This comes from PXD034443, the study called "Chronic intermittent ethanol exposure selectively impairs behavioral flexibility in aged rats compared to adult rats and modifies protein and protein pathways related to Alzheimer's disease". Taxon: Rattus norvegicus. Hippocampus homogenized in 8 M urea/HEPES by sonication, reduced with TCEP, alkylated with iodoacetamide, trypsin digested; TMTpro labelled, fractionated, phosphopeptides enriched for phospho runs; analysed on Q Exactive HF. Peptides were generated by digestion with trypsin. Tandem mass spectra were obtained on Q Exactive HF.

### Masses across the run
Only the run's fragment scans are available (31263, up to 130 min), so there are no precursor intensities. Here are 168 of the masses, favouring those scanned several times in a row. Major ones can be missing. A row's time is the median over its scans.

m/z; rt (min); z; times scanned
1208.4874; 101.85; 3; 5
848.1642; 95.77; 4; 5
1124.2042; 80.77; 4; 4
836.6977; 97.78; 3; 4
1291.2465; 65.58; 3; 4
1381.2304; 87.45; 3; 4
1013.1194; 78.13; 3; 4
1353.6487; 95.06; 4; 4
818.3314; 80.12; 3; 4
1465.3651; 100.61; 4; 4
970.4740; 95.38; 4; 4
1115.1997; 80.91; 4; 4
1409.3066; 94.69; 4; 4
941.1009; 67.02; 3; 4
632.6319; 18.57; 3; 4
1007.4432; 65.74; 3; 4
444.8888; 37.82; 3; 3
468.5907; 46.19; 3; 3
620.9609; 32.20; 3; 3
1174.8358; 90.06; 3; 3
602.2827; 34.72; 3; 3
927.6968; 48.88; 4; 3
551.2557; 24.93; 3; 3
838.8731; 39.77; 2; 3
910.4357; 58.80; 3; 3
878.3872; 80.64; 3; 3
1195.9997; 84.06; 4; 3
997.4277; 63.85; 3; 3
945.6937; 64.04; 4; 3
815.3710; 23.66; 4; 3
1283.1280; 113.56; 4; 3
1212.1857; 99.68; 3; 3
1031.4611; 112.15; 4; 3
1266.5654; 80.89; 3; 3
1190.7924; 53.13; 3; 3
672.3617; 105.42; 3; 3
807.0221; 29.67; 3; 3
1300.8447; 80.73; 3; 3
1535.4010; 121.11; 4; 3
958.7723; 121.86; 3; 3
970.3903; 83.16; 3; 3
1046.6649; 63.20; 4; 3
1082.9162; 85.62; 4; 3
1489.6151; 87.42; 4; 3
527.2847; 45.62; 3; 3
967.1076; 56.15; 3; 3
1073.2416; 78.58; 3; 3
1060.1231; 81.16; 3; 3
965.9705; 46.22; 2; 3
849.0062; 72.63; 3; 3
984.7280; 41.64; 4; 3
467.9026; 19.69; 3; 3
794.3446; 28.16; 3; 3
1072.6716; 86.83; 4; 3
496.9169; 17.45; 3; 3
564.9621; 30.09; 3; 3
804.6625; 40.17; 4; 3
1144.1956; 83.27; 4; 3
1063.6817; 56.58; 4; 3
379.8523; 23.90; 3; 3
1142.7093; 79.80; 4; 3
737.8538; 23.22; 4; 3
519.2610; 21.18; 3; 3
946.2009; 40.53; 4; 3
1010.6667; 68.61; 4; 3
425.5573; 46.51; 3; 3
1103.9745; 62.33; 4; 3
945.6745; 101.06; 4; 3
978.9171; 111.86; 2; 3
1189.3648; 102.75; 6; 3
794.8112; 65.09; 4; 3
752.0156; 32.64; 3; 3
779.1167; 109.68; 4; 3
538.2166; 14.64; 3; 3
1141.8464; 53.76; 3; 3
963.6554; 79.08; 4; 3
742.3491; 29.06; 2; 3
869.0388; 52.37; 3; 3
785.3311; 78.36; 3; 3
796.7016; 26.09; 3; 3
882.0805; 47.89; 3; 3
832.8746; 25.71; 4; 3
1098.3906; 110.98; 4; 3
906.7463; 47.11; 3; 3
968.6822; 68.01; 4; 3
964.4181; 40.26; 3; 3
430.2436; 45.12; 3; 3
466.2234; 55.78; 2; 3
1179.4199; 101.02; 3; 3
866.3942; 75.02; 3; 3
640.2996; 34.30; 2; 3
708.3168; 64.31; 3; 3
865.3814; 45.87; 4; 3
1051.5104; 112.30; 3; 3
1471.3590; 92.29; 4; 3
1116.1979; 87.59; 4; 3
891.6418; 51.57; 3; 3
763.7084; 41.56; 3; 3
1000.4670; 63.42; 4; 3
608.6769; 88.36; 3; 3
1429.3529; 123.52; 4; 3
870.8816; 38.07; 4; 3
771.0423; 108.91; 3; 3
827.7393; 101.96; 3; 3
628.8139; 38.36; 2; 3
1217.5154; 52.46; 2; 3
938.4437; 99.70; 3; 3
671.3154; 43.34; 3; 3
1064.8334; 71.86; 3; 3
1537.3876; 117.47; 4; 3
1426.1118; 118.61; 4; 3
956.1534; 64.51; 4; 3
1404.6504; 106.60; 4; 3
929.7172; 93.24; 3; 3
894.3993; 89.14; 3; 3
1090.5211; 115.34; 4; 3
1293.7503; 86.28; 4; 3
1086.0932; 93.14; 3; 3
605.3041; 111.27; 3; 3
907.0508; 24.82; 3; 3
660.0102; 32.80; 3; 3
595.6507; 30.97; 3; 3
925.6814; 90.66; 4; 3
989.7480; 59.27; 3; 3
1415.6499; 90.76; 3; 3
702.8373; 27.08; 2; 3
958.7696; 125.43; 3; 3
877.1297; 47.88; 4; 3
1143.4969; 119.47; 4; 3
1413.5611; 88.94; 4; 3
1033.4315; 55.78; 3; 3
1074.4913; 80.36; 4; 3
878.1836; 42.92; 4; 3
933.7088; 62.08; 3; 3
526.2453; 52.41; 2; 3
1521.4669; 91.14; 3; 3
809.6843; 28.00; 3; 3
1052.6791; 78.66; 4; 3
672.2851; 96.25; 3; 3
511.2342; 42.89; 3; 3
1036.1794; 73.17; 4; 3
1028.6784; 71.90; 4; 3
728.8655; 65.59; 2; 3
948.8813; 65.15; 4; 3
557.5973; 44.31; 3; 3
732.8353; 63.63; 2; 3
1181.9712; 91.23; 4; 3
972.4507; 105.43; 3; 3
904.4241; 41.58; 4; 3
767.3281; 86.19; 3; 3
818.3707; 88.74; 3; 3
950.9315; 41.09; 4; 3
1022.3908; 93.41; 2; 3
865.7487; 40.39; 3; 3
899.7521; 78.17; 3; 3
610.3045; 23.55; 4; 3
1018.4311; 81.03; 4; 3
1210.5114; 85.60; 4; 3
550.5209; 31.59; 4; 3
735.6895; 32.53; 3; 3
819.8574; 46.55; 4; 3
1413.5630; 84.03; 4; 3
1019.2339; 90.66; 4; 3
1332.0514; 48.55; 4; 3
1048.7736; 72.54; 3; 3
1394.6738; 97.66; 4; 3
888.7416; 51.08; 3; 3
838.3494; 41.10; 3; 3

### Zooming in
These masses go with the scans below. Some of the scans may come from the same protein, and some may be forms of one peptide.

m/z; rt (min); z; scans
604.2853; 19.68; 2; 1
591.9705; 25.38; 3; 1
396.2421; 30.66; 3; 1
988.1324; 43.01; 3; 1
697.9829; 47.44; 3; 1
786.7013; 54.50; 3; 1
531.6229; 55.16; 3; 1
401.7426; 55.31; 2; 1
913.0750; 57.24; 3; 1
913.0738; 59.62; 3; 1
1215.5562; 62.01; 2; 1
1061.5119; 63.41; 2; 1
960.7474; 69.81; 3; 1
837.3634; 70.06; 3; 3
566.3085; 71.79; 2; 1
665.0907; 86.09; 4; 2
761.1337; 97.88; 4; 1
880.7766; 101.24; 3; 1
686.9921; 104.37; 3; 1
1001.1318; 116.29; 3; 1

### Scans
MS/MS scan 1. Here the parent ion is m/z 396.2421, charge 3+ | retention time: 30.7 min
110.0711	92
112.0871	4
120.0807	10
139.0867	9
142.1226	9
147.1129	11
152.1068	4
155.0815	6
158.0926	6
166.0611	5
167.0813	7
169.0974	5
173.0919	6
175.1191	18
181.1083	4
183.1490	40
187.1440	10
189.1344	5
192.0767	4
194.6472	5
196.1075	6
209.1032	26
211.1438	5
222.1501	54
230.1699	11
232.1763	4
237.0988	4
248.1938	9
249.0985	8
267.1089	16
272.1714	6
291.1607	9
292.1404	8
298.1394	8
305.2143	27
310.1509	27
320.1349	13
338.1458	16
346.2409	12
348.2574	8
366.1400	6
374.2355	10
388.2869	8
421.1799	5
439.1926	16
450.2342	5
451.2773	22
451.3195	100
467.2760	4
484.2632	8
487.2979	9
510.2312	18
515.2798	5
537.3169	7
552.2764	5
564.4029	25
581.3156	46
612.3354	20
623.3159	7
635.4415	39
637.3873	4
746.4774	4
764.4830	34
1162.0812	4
First choice: ITAHEALK[TMTpro]
Match probability: 99%
Source protein: Calcium/calmodulin-dependent protein kinase type II subunit beta (Camk2b, P08413)
Peak identities: 451.3195 is y1, 564.4029 is y2, 635.4415 is y3, 764.4830 is y4, 451.2773 is y5²⁺, 537.3169 is y7²⁺, 552.2764 is b5, 623.3159 is b6, 746.4774 is y4-H2O, 374.2355 is y4-NH3²⁺, 187.1440 is a2, 292.1404 is internal-TAH-H2O, 310.1509 is internal-TAH, 320.1349 is internal-AHE-H2O, 338.1458 is internal-AHE, 439.1926 is internal-TAHE, 110.0711 is imm(H), 305.2143 is tag ion

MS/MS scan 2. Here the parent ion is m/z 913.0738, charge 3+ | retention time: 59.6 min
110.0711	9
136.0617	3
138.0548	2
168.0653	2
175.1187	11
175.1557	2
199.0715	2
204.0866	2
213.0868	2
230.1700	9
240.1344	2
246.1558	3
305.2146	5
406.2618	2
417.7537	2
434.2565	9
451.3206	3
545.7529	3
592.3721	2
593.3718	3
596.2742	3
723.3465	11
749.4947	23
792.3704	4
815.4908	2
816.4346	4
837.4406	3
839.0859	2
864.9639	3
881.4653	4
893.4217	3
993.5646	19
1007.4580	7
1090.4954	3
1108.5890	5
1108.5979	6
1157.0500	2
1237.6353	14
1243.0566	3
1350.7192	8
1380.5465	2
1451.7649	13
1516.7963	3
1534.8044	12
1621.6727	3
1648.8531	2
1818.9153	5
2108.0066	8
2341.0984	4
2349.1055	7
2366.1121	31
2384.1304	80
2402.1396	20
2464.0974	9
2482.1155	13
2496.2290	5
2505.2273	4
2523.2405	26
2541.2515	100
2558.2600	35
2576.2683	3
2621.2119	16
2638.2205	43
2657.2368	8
First choice: [TMTpro]-ESSDS[Phospho]TNT[Phospho]TIEDEDAK[TMTpro]AR
Match probability: 80%
Lower-ranked matches: [TMTpro]-ESSDS[Phospho]TNTT[Phospho]IEDEDAK[TMTpro]AR, probability 10%; [TMTpro]-ESSDST[Phospho]NT[Phospho]TIEDEDAK[TMTpro]AR, probability 5%
Source protein: Calcium/calmodulin-dependent protein kinase type II subunit beta (Camk2b, P08413)
Peak identities, taking the likeliest candidate: 175.1187 is y1, 246.1558 is y2, 749.4947 is y4, 993.5646 is y6, 1108.5890 is y7, 1237.6353 is y8, 1350.7192 is y9, 1451.7649 is y10, 434.2565 is b1, 723.3465 is b4, 1534.8044 is y11-H3PO4, 1648.8531 is y12-H3PO4, 792.3704 is b5-H3PO4, 893.4217 is b6-H3PO4, 1007.4580 is b7-H3PO4, 406.2618 is a1, 305.2146 is tag ion

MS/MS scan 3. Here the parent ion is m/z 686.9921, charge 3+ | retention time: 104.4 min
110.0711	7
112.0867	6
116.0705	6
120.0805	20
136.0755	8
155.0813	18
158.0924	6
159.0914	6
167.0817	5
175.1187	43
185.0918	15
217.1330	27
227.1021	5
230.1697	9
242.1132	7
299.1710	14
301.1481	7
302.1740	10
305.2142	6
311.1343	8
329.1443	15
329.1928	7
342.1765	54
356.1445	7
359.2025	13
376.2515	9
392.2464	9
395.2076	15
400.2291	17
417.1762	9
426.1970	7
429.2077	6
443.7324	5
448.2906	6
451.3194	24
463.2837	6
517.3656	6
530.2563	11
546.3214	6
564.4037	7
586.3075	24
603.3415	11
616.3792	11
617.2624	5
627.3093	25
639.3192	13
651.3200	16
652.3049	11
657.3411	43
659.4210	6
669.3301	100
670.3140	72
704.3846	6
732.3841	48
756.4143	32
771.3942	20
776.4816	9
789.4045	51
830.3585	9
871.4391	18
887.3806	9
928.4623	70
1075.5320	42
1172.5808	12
First choice: [TMTpro]-SAT[Phospho]GEGPFGDVAWAGPR
Match probability: 99%
Source protein: Potassium voltage-gated channel subfamily KQT member 2 (Kcnq2, O88943)
Peak identities: 175.1187 is y1, 329.1928 is y3, 400.2291 is y4, 586.3075 is y5, 657.3411 is y6, 756.4143 is y7, 871.4391 is y8, 928.4623 is y9, 1075.5320 is y10, 1172.5808 is y11, 392.2464 is b1, 463.2837 is b2, 830.3585 is b5, 887.3806 is b6, 158.0924 is y1-NH3, 546.3214 is b3-H3PO4, 603.3415 is b4-H3PO4, 732.3841 is b5-H3PO4, 789.4045 is b6-H3PO4, 155.0813 is internal-GP, 417.1762 is internal-PFGD, 112.0867 is imm(R-NH3), 120.0805 is imm(F), 159.0914 is imm(W), 305.2142 is tag ion

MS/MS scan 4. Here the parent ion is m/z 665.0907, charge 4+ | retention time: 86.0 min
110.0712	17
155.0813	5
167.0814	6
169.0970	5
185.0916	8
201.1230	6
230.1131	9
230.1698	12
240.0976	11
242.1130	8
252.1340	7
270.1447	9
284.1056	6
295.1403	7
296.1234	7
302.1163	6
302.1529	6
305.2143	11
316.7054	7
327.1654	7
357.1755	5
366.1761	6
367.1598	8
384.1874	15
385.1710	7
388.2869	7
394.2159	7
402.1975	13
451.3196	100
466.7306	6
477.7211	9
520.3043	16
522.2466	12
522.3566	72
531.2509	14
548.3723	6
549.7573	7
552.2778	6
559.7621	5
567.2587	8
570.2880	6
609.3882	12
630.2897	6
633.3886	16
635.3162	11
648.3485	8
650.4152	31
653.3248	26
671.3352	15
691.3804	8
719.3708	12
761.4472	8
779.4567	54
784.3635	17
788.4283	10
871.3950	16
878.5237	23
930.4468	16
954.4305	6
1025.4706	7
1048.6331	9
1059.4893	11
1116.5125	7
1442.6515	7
First choice: QTTAPATMSTAASGTTMGLVEQAK[TMTpro]
Match probability: 90%
Source protein: Calcium/calmodulin-dependent protein kinase type II subunit beta (Camk2b, P08413)
Peak identities: 451.3196 is y1, 522.3566 is y2, 650.4152 is y3, 779.4567 is y4, 878.5237 is y5, 1048.6331 is y7, 691.3804 is y10²⁺, 230.1131 is b2, 402.1975 is b4, 570.2880 is b6, 671.3352 is b7, 633.3886 is y3-NH3, 761.4472 is y4-H2O, 384.1874 is b4-H2O, 385.1710 is b4-NH3, 552.2778 is b6-H2O, 653.3248 is b7-H2O, 784.3635 is b8-H2O, 871.3950 is b9-H2O, 169.0970 is internal-AP, 252.1340 is internal-TAP-H2O, 270.1447 is internal-TAP, 302.1529 is internal-MGL, 357.1755 is internal-VEQ, 305.2143 is tag ion

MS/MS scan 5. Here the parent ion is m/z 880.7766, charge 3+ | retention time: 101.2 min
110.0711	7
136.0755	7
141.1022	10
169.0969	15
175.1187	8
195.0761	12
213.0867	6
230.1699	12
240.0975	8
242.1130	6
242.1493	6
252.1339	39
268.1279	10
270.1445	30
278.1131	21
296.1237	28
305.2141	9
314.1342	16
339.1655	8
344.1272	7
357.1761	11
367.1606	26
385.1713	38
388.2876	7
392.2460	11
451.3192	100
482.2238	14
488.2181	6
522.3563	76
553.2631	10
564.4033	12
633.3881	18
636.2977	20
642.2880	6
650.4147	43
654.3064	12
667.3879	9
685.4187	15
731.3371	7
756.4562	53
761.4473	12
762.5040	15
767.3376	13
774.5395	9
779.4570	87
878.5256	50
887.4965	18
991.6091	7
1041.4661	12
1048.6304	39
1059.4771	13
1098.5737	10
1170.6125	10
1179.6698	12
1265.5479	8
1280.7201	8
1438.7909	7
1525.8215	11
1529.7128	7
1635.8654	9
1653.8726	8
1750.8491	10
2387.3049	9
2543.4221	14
First choice: [TMTpro]-PATMS[Phospho]TAASGTTMGLVEQAK[TMTpro]
Match probability: 45%
Lower-ranked matches: [TMTpro]-PAT[Phospho]MSTAASGTTMGLVEQAK[TMTpro], probability 30%; [TMTpro]-PATMST[Phospho]AASGTTMGLVEQAK[TMTpro], probability 20%
Source protein: Calcium/calmodulin-dependent protein kinase type II subunit beta (Camk2b, P08413)
Peak identities, taking the likeliest candidate: 451.3192 is y1, 522.3563 is y2, 650.4147 is y3, 779.4570 is y4, 878.5256 is y5, 991.6091 is y6, 1048.6304 is y7, 1179.6698 is y8, 1280.7201 is y9, 1438.7909 is y11, 1525.8215 is y12, 633.3881 is y3-NH3, 761.4473 is y4-H2O, 339.1655 is internal-VEQ-H2O, 357.1761 is internal-VEQ, 305.2141 is tag ion

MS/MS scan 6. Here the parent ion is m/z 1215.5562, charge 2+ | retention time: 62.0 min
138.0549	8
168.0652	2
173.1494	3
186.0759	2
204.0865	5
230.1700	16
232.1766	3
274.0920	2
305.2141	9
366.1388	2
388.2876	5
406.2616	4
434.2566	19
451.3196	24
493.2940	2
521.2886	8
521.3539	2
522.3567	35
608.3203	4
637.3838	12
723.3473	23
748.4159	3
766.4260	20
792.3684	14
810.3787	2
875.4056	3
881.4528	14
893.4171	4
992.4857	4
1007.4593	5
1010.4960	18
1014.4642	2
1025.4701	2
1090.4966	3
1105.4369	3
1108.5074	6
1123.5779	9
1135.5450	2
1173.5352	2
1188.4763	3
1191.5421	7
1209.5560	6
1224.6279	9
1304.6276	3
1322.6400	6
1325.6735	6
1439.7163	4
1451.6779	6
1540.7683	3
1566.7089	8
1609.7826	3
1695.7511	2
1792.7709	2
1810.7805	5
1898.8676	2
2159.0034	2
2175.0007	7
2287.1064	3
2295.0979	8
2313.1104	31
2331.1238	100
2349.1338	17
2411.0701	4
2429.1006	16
First choice: [TMTpro]-ESSDS[Phospho]TNTTIEDEDAK[TMTpro]
Match probability: 60%
Lower-ranked matches: [TMTpro]-ESSDST[Phospho]NTTIEDEDAK[TMTpro], probability 40%
Source protein: Calcium/calmodulin-dependent protein kinase type II subunit beta (Camk2b, P08413)
Peak identities, taking the likeliest candidate: 451.3196 is y1, 522.3567 is y2, 637.3838 is y3, 766.4260 is y4, 881.4528 is y5, 1010.4960 is y6, 1123.5779 is y7, 1224.6279 is y8, 1325.6735 is y9, 1439.7163 is y10, 1540.7683 is y11, 434.2566 is b1, 521.2886 is b2, 608.3203 is b3, 723.3473 is b4, 1105.4369 is b7, 748.4159 is y4-H2O, 992.4857 is y6-H2O, 1609.7826 is y12-H3PO4, 1898.8676 is y15-H3PO4, 792.3684 is b5-H3PO4, 893.4171 is b6-H3PO4, 1007.4593 is b7-H3PO4, 1108.5074 is b8-H3PO4, 1188.4763 is b8-H2O, 1209.5560 is b9-H3PO4, 1322.6400 is b10-H3PO4, 1451.6779 is b11-H3PO4, 1566.7089 is b12-H3PO4, 1695.7511 is b13-H3PO4, 1810.7805 is b14-H3PO4, 406.2616 is a1, 493.2940 is a2, 305.2141 is tag ion

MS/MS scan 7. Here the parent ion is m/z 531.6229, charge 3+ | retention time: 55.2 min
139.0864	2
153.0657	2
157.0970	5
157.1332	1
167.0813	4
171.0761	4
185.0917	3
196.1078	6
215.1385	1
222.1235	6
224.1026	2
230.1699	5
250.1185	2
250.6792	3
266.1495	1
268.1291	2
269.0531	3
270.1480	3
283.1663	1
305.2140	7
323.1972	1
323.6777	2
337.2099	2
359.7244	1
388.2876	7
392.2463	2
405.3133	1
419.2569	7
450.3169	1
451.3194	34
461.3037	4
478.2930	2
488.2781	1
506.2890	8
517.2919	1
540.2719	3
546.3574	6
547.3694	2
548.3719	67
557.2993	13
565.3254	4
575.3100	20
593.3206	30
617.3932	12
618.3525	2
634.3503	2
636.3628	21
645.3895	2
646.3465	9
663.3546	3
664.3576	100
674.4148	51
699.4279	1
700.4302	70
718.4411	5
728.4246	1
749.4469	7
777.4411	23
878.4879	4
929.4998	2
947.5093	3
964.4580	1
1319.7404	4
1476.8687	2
First choice: [TMTpro]-NSSAITS[Phospho]PK[TMTpro]
Match probability: 99%
Source protein: Calcium/calmodulin-dependent protein kinase type II subunit beta (Camk2b, P08413)
Peak identities: 451.3194 is y1, 548.3719 is y2, 929.4998 is y5, 419.2569 is b1, 506.2890 is b2, 593.3206 is b3, 664.3576 is b4, 777.4411 is b5, 878.4879 is b6, 617.3932 is y3-H3PO4, 718.4411 is y4-H3PO4, 359.7244 is y4-H3PO4²⁺, 488.2781 is b2-H2O, 575.3100 is b3-H2O, 646.3465 is b4-H2O, 947.5093 is b7-H3PO4, 478.2930 is a2, 565.3254 is a3, 636.3628 is a4, 749.4469 is a5, 215.1385 is internal-IT, 269.0531 is internal-TS[Phospho], 305.2140 is tag ion

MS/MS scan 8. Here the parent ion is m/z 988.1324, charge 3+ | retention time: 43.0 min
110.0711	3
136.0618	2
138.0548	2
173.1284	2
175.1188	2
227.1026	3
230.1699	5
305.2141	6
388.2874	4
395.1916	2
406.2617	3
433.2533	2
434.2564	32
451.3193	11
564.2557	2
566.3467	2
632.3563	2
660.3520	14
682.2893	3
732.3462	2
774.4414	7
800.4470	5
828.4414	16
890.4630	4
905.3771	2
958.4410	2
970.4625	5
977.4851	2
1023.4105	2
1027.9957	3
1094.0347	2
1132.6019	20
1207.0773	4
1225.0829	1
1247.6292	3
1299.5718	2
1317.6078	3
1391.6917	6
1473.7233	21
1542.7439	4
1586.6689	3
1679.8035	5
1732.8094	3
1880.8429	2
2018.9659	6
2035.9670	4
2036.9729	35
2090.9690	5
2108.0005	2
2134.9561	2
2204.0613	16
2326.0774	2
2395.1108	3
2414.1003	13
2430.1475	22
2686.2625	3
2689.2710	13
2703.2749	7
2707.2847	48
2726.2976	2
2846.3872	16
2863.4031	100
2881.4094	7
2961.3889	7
First choice: [TMTpro]-EPEPAPPYHS[Phospho]PEDSRDHADK[TMTpro]
Match probability: 99%
Source protein: Potassium voltage-gated channel subfamily KQT member 2 (Kcnq2, O88943)
Peak identities: 451.3193 is y1, 566.3467 is y2, 774.4414 is y4, 1132.6019 is y7, 1247.6292 is y8, 1473.7233 is y10, 2134.9561 is y15, 434.2564 is b1, 660.3520 is b3, 828.4414 is b5, 1542.7439 is y11-H3PO4, 1679.8035 is y12-H3PO4, 970.4625 is y14-H3PO4²⁺, 2036.9729 is y15-H3PO4, 2108.0005 is y16-H3PO4, 1391.6917 is b10-H3PO4, 1732.8094 is b13-H3PO4, 2090.9690 is b16-H3PO4, 2414.1003 is b19-H3PO4, 406.2617 is a1, 632.3563 is a3, 800.4470 is a5, 395.1916 is internal-PEPA, 110.0711 is imm(H), 305.2141 is tag ion

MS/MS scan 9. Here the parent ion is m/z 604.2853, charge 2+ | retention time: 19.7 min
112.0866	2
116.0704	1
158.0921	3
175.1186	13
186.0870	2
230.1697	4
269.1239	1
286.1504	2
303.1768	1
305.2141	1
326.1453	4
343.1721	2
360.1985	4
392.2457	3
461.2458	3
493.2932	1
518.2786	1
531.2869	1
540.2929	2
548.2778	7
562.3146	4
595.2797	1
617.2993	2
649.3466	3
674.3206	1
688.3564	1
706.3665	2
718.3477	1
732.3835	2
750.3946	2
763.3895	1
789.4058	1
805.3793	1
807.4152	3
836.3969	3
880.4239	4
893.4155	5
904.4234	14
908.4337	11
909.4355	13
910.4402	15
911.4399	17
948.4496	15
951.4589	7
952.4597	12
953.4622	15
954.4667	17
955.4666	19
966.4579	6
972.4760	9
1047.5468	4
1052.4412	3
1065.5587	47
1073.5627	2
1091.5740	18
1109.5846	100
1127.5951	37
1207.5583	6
First choice: [TMTpro]-STS[Phospho]STGQR
Match probability: 90%
Source protein: Potassium voltage-gated channel subfamily KQT member 2 (Kcnq2, O88943)
Peak identities: 175.1186 is y1, 303.1768 is y2, 360.1985 is y3, 461.2458 is y4, 548.2778 is y5, 392.2457 is b1, 493.2932 is b2, 158.0921 is y1-NH3, 286.1504 is y2-NH3, 343.1721 is y3-NH3, 617.2993 is y6-H3PO4, 718.3477 is y7-H3PO4, 562.3146 is b3-H3PO4, 649.3466 is b4-H3PO4, 750.3946 is b5-H3PO4, 807.4152 is b6-H3PO4, 595.2797 is p-H2O²⁺, 1207.5583 is p, 112.0866 is imm(R-NH3), 305.2141 is tag ion

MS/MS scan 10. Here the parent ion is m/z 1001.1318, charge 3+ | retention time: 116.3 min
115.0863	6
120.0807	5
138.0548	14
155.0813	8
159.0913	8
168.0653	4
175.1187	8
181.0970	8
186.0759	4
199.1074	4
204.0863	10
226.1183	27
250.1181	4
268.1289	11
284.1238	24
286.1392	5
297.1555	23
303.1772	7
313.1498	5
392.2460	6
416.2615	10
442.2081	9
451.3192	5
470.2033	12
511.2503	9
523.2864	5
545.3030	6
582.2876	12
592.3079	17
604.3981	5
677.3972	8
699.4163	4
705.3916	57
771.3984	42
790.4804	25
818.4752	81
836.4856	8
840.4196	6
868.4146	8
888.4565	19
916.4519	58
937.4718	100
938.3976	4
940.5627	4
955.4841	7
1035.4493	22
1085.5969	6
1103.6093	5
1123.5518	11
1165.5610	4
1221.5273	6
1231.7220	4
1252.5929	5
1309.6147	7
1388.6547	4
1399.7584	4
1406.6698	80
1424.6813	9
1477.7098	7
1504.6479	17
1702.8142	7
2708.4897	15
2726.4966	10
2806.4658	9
First choice: [TMTpro]-SMS[Phospho]LIPTSPQAPGEWPS[Phospho]PEELGAR
Match probability: 99%
Source protein: Sterile alpha motif domain containing 4B (Samd4b, A0A1W2Q6J6)
Peak identities: 175.1187 is y1, 303.1772 is y3, 416.2615 is y4, 545.3030 is y5, 771.3984 is y7, 938.3976 is y8, 1035.4493 is y9, 1221.5273 is y10, 1504.6479 is y13, 392.2460 is b1, 523.2864 is b2, 916.4519 is b5, 840.4196 is y8-H3PO4, 937.4718 is y9-H3PO4, 1123.5518 is y10-H3PO4, 1252.5929 is y11-H3PO4, 1309.6147 is y12-H3PO4, 1406.6698 is y13-H3PO4, 1477.7098 is y14-H3PO4, 1702.8142 is y16-H3PO4, 592.3079 is b3-H3PO4, 705.3916 is b4-H3PO4, 818.4752 is b5-H3PO4, 1103.6093 is b8-H3PO4, 1399.7584 is b11-H3PO4, 888.4565 is a5, 155.0813 is internal-PG, 181.0970 is internal-PT-H2O, 199.1074 is internal-PT, 226.1183 is internal-PQ, 268.1289 is internal-PTS-H2O, 284.1238 is internal-PGE, 286.1392 is internal-PTS, 297.1555 is internal-PQA, 313.1498 is internal-SPQ, 470.2033 is internal-PGEW, 511.2503 is internal-PTSPQ, 582.2876 is internal-PTSPQA, 159.0913 is imm(W)

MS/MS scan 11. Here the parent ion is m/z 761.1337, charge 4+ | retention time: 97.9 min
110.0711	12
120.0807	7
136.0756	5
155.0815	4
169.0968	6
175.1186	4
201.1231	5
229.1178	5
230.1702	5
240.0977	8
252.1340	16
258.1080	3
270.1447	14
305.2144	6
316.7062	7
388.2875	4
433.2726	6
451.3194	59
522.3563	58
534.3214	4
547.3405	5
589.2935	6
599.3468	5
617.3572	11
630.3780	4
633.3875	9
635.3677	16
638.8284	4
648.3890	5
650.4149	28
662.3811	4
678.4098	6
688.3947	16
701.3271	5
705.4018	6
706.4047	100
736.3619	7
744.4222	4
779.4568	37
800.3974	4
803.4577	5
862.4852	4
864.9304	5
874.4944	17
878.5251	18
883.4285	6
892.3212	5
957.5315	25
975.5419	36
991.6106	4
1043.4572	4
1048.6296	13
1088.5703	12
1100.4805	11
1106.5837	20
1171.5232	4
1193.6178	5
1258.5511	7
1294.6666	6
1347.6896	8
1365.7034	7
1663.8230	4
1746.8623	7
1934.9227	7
Against scan 4, this peptide measures about 384.17 Da heavier. Shared peaks include that scan's y1, y2, y3, y4, y5 and y7.
First choice: [TMTpro]-QTTAPATMSTAAS[Phospho]GTTMGLVEQAK[TMTpro]
Match probability: 65%
Lower-ranked matches: [TMTpro]-QTTAPATMSTAASGT[Phospho]TMGLVEQAK[TMTpro], probability 20%; [TMTpro]-QTTAPATMSTAASGTT[Phospho]MGLVEQAK[TMTpro], probability 10%; [TMTpro]-QTTAPATMST[Phospho]AASGTTMGLVEQAK[TMTpro], probability 5%
Source protein: Calcium/calmodulin-dependent protein kinase type II subunit beta (Camk2b, P08413)
Peak identities, taking the likeliest candidate: 451.3194 is y1, 522.3563 is y2, 650.4149 is y3, 779.4568 is y4, 878.5251 is y5, 991.6106 is y6, 1048.6296 is y7, 433.2726 is b1, 534.3214 is b2, 635.3677 is b3, 706.4047 is b4, 803.4577 is b5, 874.4944 is b6, 975.5419 is b7, 1106.5837 is b8, 1193.6178 is b9, 1294.6666 is b10, 1365.7034 is b11, 633.3875 is y3-NH3, 617.3572 is b3-H2O, 688.3947 is b4-H2O, 957.5315 is b7-H2O, 1088.5703 is b8-H2O, 1347.6896 is b11-H2O, 1663.8230 is b15-H3PO4, 678.4098 is a4, 169.0968 is internal-AP, 201.1231 is internal-VE-CO, 229.1178 is internal-VE, 240.0977 is internal-EQ-H2O, 252.1340 is internal-TAP-H2O, 258.1080 is internal-EQ, 270.1447 is internal-TAP, 305.2144 is tag ion

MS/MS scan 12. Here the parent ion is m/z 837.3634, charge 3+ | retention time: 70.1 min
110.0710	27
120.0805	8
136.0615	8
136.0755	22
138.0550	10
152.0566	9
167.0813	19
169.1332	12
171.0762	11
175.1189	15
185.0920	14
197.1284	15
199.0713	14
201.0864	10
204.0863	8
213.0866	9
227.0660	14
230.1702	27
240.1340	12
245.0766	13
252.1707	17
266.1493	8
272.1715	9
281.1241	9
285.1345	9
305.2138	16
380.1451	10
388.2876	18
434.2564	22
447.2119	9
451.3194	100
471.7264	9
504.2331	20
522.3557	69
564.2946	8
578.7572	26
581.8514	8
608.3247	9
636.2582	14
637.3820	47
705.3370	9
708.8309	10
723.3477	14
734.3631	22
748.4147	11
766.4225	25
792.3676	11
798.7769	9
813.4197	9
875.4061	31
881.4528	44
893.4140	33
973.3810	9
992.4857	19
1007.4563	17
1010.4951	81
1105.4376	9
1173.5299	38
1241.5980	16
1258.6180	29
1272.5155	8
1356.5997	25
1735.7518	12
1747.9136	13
First choice: [TMTpro]-ESSDS[Phospho]TNTT[Phospho]IEDEDAK[TMTpro]
Match probability: 50%
Lower-ranked matches: [TMTpro]-ESSDS[Phospho]TNT[Phospho]TIEDEDAK[TMTpro], probability 40%; [TMTpro]-ESSDST[Phospho]NTT[Phospho]IEDEDAK[TMTpro], probability 5%; [TMTpro]-ESSDST[Phospho]NT[Phospho]TIEDEDAK[TMTpro], probability 5%
Source protein: Calcium/calmodulin-dependent protein kinase type II subunit beta (Camk2b, P08413)
Peak identities, taking the likeliest candidate: 451.3194 is y1, 522.3557 is y2, 637.3820 is y3, 766.4225 is y4, 881.4528 is y5, 1010.4951 is y6, 434.2564 is b1, 608.3247 is b3, 723.3477 is b4, 1105.4376 is b7, 748.4147 is y4-H2O, 992.4857 is y6-H2O, 705.3370 is b4-H2O, 792.3676 is b5-H3PO4, 893.4140 is b6-H3PO4, 973.3810 is b6-H2O, 1007.4563 is b7-H3PO4, 227.0660 is internal-ED-H2O, 245.0766 is internal-ED, 305.2138 is tag ion

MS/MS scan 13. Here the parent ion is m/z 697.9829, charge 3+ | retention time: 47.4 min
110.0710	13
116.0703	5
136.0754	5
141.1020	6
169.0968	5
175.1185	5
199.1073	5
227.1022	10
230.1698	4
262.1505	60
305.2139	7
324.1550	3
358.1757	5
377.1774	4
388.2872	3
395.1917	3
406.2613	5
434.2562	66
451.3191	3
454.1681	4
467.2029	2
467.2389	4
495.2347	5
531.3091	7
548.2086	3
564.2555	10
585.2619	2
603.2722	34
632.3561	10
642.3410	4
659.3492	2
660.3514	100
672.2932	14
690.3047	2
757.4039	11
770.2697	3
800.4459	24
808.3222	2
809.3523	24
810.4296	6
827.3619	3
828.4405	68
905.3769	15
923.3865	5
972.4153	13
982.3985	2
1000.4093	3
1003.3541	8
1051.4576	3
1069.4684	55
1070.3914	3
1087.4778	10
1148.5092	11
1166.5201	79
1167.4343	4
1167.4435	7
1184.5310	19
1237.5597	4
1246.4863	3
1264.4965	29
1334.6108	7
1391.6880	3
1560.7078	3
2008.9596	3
Relative to scan 8, the neutral mass is about 870.45 Da lighter. The peaks in common include scan 8's b1, b3 and b5. Shifted by that mass: that scan's y7 to 262.1505 (y2 here), y8 to 377.1774 (y3 here), y10 to 603.2722 (y5 here), y15 to 1264.4965 (y10 here).
First choice: [TMTpro]-EPEPAPPYHS[Phospho]PEDSR
Match probability: 99%
Source protein: Potassium voltage-gated channel subfamily KQT member 2 (Kcnq2, O88943)
Peak identities: 175.1185 is y1, 262.1505 is y2, 377.1774 is y3, 603.2722 is y5, 770.2697 is y6, 454.1681 is y7²⁺, 1070.3914 is y8, 1167.4435 is y9, 1264.4965 is y10, 434.2562 is b1, 531.3091 is b2, 660.3514 is b3, 757.4039 is b4, 828.4405 is b5, 585.2619 is y5-H2O, 672.2932 is y6-H3PO4, 809.3523 is y7-H3PO4, 972.4153 is y8-H3PO4, 1069.4684 is y9-H3PO4, 1166.5201 is y10-H3PO4, 1246.4863 is y10-H2O, 1237.5597 is y11-H3PO4, 1334.6108 is y12-H3PO4, 1560.7078 is y14-H3PO4, 642.3410 is b3-H2O, 810.4296 is b5-H2O, 1391.6880 is b10-H3PO4, 406.2613 is a1, 632.3561 is a3, 800.4459 is a5, 141.1020 is internal-PA-CO, 169.0968 is internal-PA, 199.1073 is internal-PE-CO, 227.1022 is internal-PE, 324.1550 is internal-PEP, 358.1757 is internal-PPY, 395.1917 is internal-PEPA, 495.2347 is internal-PPYH, 110.0710 is imm(H), 136.0754 is imm(Y), 305.2139 is tag ion

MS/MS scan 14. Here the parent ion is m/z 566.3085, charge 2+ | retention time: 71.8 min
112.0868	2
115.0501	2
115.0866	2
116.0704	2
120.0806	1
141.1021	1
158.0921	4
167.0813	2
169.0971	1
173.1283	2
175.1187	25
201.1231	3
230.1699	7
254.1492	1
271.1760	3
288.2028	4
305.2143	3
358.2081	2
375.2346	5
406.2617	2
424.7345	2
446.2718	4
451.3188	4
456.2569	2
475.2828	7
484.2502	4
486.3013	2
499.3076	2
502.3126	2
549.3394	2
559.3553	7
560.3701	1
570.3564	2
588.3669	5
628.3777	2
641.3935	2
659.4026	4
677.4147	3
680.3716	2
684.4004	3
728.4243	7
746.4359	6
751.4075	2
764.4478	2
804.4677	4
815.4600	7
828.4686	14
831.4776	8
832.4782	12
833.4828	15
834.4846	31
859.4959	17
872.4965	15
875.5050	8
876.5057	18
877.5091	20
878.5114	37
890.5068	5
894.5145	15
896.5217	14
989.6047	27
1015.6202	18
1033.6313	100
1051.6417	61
First choice: [TMTpro]-TS[Phospho]LASLR
Match probability: 80%
Lower-ranked matches: [TMTpro]-TS[Phospho]IASLR, probability 10%
Source protein: Junctophilin (Jph1, A6JF93)
Peak identities, taking the likeliest candidate: 175.1187 is y1, 288.2028 is y2, 375.2346 is y3, 446.2718 is y4, 559.3553 is y5, 406.2617 is b1, 158.0921 is y1-NH3, 271.1760 is y2-NH3, 358.2081 is y3-NH3, 628.3777 is y6-H3PO4, 475.2828 is b2-H3PO4, 588.3669 is b3-H3PO4, 659.4026 is b4-H3PO4, 746.4359 is b5-H3PO4, 112.0868 is imm(R-NH3), 305.2143 is tag ion

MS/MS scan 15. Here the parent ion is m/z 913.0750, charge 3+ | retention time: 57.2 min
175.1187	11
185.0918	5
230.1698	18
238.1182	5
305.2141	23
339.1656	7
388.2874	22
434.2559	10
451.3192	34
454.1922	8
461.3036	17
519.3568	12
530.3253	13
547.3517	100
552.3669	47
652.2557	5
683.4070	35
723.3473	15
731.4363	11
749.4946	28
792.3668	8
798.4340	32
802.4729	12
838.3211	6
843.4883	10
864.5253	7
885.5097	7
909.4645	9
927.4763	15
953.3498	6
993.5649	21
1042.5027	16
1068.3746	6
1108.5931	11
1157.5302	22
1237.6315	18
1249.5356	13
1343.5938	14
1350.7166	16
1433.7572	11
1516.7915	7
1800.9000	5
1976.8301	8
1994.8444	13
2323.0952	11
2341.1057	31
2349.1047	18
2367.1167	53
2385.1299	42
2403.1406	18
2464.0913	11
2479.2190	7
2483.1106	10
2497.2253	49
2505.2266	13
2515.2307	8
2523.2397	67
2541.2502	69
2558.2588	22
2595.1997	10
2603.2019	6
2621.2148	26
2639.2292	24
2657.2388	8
First choice: [TMTpro]-ESSDS[Phospho]TNTT[Phospho]IEDEDAK[TMTpro]AR
Match probability: 50%
Lower-ranked matches: [TMTpro]-ESSDS[Phospho]T[Phospho]NTTIEDEDAK[TMTpro]AR, probability 15%; [TMTpro]-ESSDS[Phospho]TNT[Phospho]TIEDEDAK[TMTpro]AR, probability 10%; [TMTpro]-ESSDST[Phospho]NTT[Phospho]IEDEDAK[TMTpro]AR, probability 5%
Source protein: Calcium/calmodulin-dependent protein kinase type II subunit beta (Camk2b, P08413), if the peptide is right
Peak identities, taking the likeliest candidate: 175.1187 is y1, 749.4946 is y4, 864.5253 is y5, 993.5649 is y6, 1108.5931 is y7, 1237.6315 is y8, 1350.7166 is y9, 434.2559 is b1, 723.3473 is b4, 1433.7572 is y10-H3PO4, 792.3668 is b5-H3PO4, 305.2141 is tag ion

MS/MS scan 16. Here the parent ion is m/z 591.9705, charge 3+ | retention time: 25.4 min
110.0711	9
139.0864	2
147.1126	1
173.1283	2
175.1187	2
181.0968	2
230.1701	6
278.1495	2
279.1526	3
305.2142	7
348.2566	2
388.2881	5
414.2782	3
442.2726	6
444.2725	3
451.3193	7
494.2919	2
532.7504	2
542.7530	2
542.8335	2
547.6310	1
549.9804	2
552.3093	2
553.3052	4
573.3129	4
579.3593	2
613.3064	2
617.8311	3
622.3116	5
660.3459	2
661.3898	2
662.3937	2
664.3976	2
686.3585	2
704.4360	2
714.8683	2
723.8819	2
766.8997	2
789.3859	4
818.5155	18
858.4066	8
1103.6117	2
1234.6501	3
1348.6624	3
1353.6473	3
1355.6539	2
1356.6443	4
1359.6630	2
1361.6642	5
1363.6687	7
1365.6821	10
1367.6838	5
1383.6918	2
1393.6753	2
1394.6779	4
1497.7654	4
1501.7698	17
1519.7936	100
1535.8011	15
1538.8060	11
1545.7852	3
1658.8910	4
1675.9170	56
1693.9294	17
First choice: [TMTpro]-HMSES[Phospho]PNRK[TMTpro]
Match probability: 99%
Source protein: Peptidyl-prolyl cis-trans isomerase G (Ppig, O55035)
Peak identities: 451.3193 is y1, 818.5155 is y4, 442.2726 is b1, 573.3129 is b2, 660.3459 is b3, 789.3859 is b4, 704.4360 is y3-NH3, 444.2725 is y5-H3PO4²⁺, 1103.6117 is y7-H3PO4, 552.3093 is y7-H3PO4²⁺, 1234.6501 is y8-H3PO4, 617.8311 is y8-H3PO4²⁺, 858.4066 is b5-H3PO4, 613.3064 is b8-H3PO4²⁺, 414.2782 is a1, 110.0711 is imm(H), 305.2142 is tag ion

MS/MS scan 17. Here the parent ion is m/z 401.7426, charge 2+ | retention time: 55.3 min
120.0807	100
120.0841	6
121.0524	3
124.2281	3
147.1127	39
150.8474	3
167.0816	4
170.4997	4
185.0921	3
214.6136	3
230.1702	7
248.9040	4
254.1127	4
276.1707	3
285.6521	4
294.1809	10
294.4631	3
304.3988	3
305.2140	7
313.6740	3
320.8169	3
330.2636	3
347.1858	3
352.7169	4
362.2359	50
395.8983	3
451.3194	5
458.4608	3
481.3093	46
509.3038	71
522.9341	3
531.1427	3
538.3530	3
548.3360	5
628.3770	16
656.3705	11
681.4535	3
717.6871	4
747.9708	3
First choice: unknown

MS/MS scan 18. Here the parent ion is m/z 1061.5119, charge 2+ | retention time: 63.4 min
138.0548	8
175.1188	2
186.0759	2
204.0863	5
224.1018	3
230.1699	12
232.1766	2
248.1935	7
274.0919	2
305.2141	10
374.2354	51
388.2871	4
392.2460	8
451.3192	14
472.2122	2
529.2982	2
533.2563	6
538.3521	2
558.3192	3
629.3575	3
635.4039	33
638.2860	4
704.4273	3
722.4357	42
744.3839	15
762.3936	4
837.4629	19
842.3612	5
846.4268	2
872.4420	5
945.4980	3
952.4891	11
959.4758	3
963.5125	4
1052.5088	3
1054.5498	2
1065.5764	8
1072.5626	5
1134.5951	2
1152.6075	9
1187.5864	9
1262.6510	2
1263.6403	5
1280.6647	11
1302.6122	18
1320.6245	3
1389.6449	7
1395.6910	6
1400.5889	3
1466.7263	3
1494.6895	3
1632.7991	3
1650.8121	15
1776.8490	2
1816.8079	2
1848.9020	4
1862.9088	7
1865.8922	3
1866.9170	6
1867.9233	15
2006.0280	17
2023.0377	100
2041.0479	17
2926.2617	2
First choice: [TMTpro]-S[Phospho]PSADQSLDDSPSK[TMTpro]
Match probability: 99%
Source protein: Potassium voltage-gated channel subfamily KQT member 2 (Kcnq2, O88943)
Peak identities: 451.3192 is y1, 538.3521 is y2, 635.4039 is y3, 722.4357 is y4, 837.4629 is y5, 952.4891 is y6, 1065.5764 is y7, 1152.6075 is y8, 1280.6647 is y9, 1395.6910 is y10, 1466.7263 is y11, 1650.8121 is y13, 472.2122 is b1, 842.3612 is b5, 1400.5889 is b10, 704.4273 is y4-H2O, 1134.5951 is y8-H2O, 1262.6510 is y9-H2O, 1263.6403 is y9-NH3, 1632.7991 is y13-H2O, 558.3192 is b3-H3PO4, 638.2860 is b3-H2O, 629.3575 is b4-H3PO4, 744.3839 is b5-H3PO4, 872.4420 is b6-H3PO4, 959.4758 is b7-H3PO4, 1072.5626 is b8-H3PO4, 1187.5864 is b9-H3PO4, 1302.6122 is b10-H3PO4, 1389.6449 is b11-H3PO4, 1052.5088 is p-H2O²⁺, 305.2141 is tag ion

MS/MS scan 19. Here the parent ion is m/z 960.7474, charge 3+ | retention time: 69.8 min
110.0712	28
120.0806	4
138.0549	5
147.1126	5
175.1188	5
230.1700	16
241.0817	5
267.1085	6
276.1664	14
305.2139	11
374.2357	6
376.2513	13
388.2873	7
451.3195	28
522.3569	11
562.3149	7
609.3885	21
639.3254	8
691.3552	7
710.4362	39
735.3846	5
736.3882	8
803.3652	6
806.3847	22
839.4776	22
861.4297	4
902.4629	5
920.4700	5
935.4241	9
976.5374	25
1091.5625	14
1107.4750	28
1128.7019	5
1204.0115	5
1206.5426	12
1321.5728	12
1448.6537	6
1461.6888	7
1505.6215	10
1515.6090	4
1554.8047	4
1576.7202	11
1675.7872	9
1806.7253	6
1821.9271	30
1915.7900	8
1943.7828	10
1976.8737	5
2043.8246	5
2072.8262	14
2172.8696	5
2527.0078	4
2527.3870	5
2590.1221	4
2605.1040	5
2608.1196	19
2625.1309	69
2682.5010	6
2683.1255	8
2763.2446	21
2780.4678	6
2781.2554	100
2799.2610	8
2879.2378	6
First choice: [TMTpro]-AGEEDEGDVDS[Phospho]DWDHETSAK[TMTpro]
Match probability: 99%
Source protein: NBAS subunit of NRZ tethering complex (Nbas, F1M0U5)
Peak identities: 451.3195 is y1, 522.3569 is y2, 609.3885 is y3, 710.4362 is y4, 839.4776 is y5, 976.5374 is y6, 1091.5625 is y7, 639.3254 is y8²⁺, 376.2513 is b1, 562.3149 is b3, 691.3552 is b4, 806.3847 is b5, 935.4241 is b6, 1107.4750 is b8, 1206.5426 is b9, 1321.5728 is b10, 1461.6888 is y10-H3PO4, 1576.7202 is y11-H3PO4, 1675.7872 is y12-H3PO4, 1976.8737 is y15-H3PO4, 2172.8696 is y16-NH3, 1204.0115 is y19-H3PO4²⁺, 1505.6215 is b12-H3PO4, 1806.7253 is b14-H3PO4, 1943.7828 is b15-H3PO4, 2072.8262 is b16-H3PO4, 267.1085 is internal-HE, 110.0712 is imm(H), 305.2139 is tag ion

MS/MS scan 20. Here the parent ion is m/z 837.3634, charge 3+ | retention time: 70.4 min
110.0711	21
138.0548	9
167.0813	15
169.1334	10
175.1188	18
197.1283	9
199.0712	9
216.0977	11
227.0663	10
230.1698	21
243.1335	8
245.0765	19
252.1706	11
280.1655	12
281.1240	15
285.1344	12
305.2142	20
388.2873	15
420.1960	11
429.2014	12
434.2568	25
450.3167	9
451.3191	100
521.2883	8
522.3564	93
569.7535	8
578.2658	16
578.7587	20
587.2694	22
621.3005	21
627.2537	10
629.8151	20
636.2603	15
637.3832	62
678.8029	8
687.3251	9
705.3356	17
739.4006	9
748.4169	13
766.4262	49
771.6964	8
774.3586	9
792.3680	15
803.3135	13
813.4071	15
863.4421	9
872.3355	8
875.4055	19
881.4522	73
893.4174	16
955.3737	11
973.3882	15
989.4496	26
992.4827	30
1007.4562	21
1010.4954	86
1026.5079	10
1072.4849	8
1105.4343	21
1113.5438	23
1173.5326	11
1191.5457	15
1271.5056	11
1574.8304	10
First choice: [TMTpro]-ESS[Phospho]DSTNTT[Phospho]IEDEDAK[TMTpro]
Match probability: 50%
Lower-ranked matches: [TMTpro]-ESS[Phospho]DSTNT[Phospho]TIEDEDAK[TMTpro], probability 45%
Source protein: Calcium/calmodulin-dependent protein kinase type II subunit beta (Camk2b, P08413)
Peak identities, taking the likeliest candidate: 451.3191 is y1, 522.3564 is y2, 637.3832 is y3, 766.4262 is y4, 881.4522 is y5, 1010.4954 is y6, 434.2568 is b1, 521.2883 is b2, 803.3135 is b4, 1105.4343 is b7, 748.4169 is y4-H2O, 863.4421 is y5-H2O, 992.4827 is y6-H2O, 705.3356 is b4-H3PO4, 792.3680 is b5-H3PO4, 872.3355 is b5-H2O, 893.4174 is b6-H3PO4, 973.3882 is b6-H2O, 1007.4562 is b7-H3PO4, 216.0977 is internal-TN, 227.0663 is internal-ED-H2O, 243.1335 is internal-IE, 245.0765 is internal-ED, 305.2142 is tag ion

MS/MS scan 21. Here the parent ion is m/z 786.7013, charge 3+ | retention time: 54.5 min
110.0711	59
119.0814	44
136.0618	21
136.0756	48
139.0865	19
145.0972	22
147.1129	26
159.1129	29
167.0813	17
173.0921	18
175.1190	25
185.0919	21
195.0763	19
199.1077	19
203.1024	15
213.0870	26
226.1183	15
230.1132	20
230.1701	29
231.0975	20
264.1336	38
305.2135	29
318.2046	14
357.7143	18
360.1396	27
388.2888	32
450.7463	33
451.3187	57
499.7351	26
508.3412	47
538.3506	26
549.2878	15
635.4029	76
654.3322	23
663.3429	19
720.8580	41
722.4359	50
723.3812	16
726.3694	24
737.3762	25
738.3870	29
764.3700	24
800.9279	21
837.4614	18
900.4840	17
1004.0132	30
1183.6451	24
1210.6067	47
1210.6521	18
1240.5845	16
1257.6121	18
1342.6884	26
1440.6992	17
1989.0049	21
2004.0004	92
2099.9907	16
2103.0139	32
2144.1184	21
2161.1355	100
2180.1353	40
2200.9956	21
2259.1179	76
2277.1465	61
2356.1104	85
First choice: [TMTpro]-RS[Phospho]PSADQS[Phospho]LDDSPSK[TMTpro]
Match probability: 50%
Lower-ranked matches: [TMTpro]-RSPS[Phospho]ADQS[Phospho]LDDSPSK[TMTpro], probability 50%
Source protein: Potassium voltage-gated channel subfamily KQT member 2 (Kcnq2, O88943)
Peak identities, taking the likeliest candidate: 451.3187 is y1, 538.3506 is y2, 635.4029 is y3, 318.2046 is y3²⁺, 722.4359 is y4, 837.4614 is y5, 499.7351 is b6²⁺, 357.7143 is b4-H3PO4²⁺, 900.4840 is b6-H3PO4, 450.7463 is b6-H3PO4²⁺, 305.2135 is tag ion

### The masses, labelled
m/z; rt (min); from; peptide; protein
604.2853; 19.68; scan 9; [TMTpro]-STS[Phospho]STGQR; Kcnq2
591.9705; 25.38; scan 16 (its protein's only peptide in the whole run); [TMTpro]-HMSES[Phospho]PNRK[TMTpro]; Ppig (rests on one peptide)
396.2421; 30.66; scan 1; ITAHEALK[TMTpro]; Camk2b
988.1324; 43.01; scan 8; [TMTpro]-EPEPAPPYHS[Phospho]PEDSRDHADK[TMTpro]; Kcnq2
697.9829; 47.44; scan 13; [TMTpro]-EPEPAPPYHS[Phospho]PEDSR; Kcnq2
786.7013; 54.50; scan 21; [TMTpro]-RS[Phospho]PSADQS[Phospho]LDDSPSK[TMTpro] (site uncertain); Kcnq2
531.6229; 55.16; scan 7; [TMTpro]-NSSAITS[Phospho]PK[TMTpro]; Camk2b
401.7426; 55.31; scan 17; unlabelled; -
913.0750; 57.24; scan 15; [TMTpro]-ESSDS[Phospho]TNTT[Phospho]IEDEDAK[TMTpro]AR (uncertain); Camk2b, if the peptide is right
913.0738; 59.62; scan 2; [TMTpro]-ESSDS[Phospho]TNT[Phospho]TIEDEDAK[TMTpro]AR (site uncertain); Camk2b
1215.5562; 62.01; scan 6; [TMTpro]-ESSDS[Phospho]TNTTIEDEDAK[TMTpro] (site uncertain); Camk2b
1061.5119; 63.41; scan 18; [TMTpro]-S[Phospho]PSADQSLDDSPSK[TMTpro]; Kcnq2
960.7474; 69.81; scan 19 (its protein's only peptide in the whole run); [TMTpro]-AGEEDEGDVDS[Phospho]DWDHETSAK[TMTpro]; Nbas (rests on one peptide)
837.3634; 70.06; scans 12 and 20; [TMTpro]-ESS[Phospho]DSTNTT[Phospho]IEDEDAK[TMTpro] (site uncertain); Camk2b
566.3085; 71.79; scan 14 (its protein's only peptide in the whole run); [TMTpro]-TS[Phospho]LASLR (I or L uncertain); Jph1 (rests on one peptide)
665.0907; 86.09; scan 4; QTTAPATMSTAASGTTMGLVEQAK[TMTpro]; Camk2b
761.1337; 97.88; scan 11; [TMTpro]-QTTAPATMSTAAS[Phospho]GTTMGLVEQAK[TMTpro] (site uncertain); Camk2b
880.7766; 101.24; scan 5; [TMTpro]-PATMS[Phospho]TAASGTTMGLVEQAK[TMTpro] (site uncertain); Camk2b
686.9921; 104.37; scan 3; [TMTpro]-SAT[Phospho]GEGPFGDVAWAGPR; Kcnq2
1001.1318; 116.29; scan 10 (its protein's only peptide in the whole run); [TMTpro]-SMS[Phospho]LIPTSPQAPGEWPS[Phospho]PEELGAR; Samd4b (rests on one peptide)

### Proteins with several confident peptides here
- Scans 1, 2, 4, 5, 6, 7, 11, 12 and 20: 6 peptides of Calcium/calmodulin-dependent protein kinase type II subunit beta (Camk2b, P08413). These scans cover residues 261-268, 319-342, 361-369 and 393-410 of its 542 residues. Scan 15 may belong here too.
- Scans 3, 8, 9, 13, 18 and 21: 6 peptides of Potassium voltage-gated channel subfamily KQT member 2 (Kcnq2, O88943). These scans cover residues 447-461, 646-665, 675-682 and 835-851 of its 852 residues.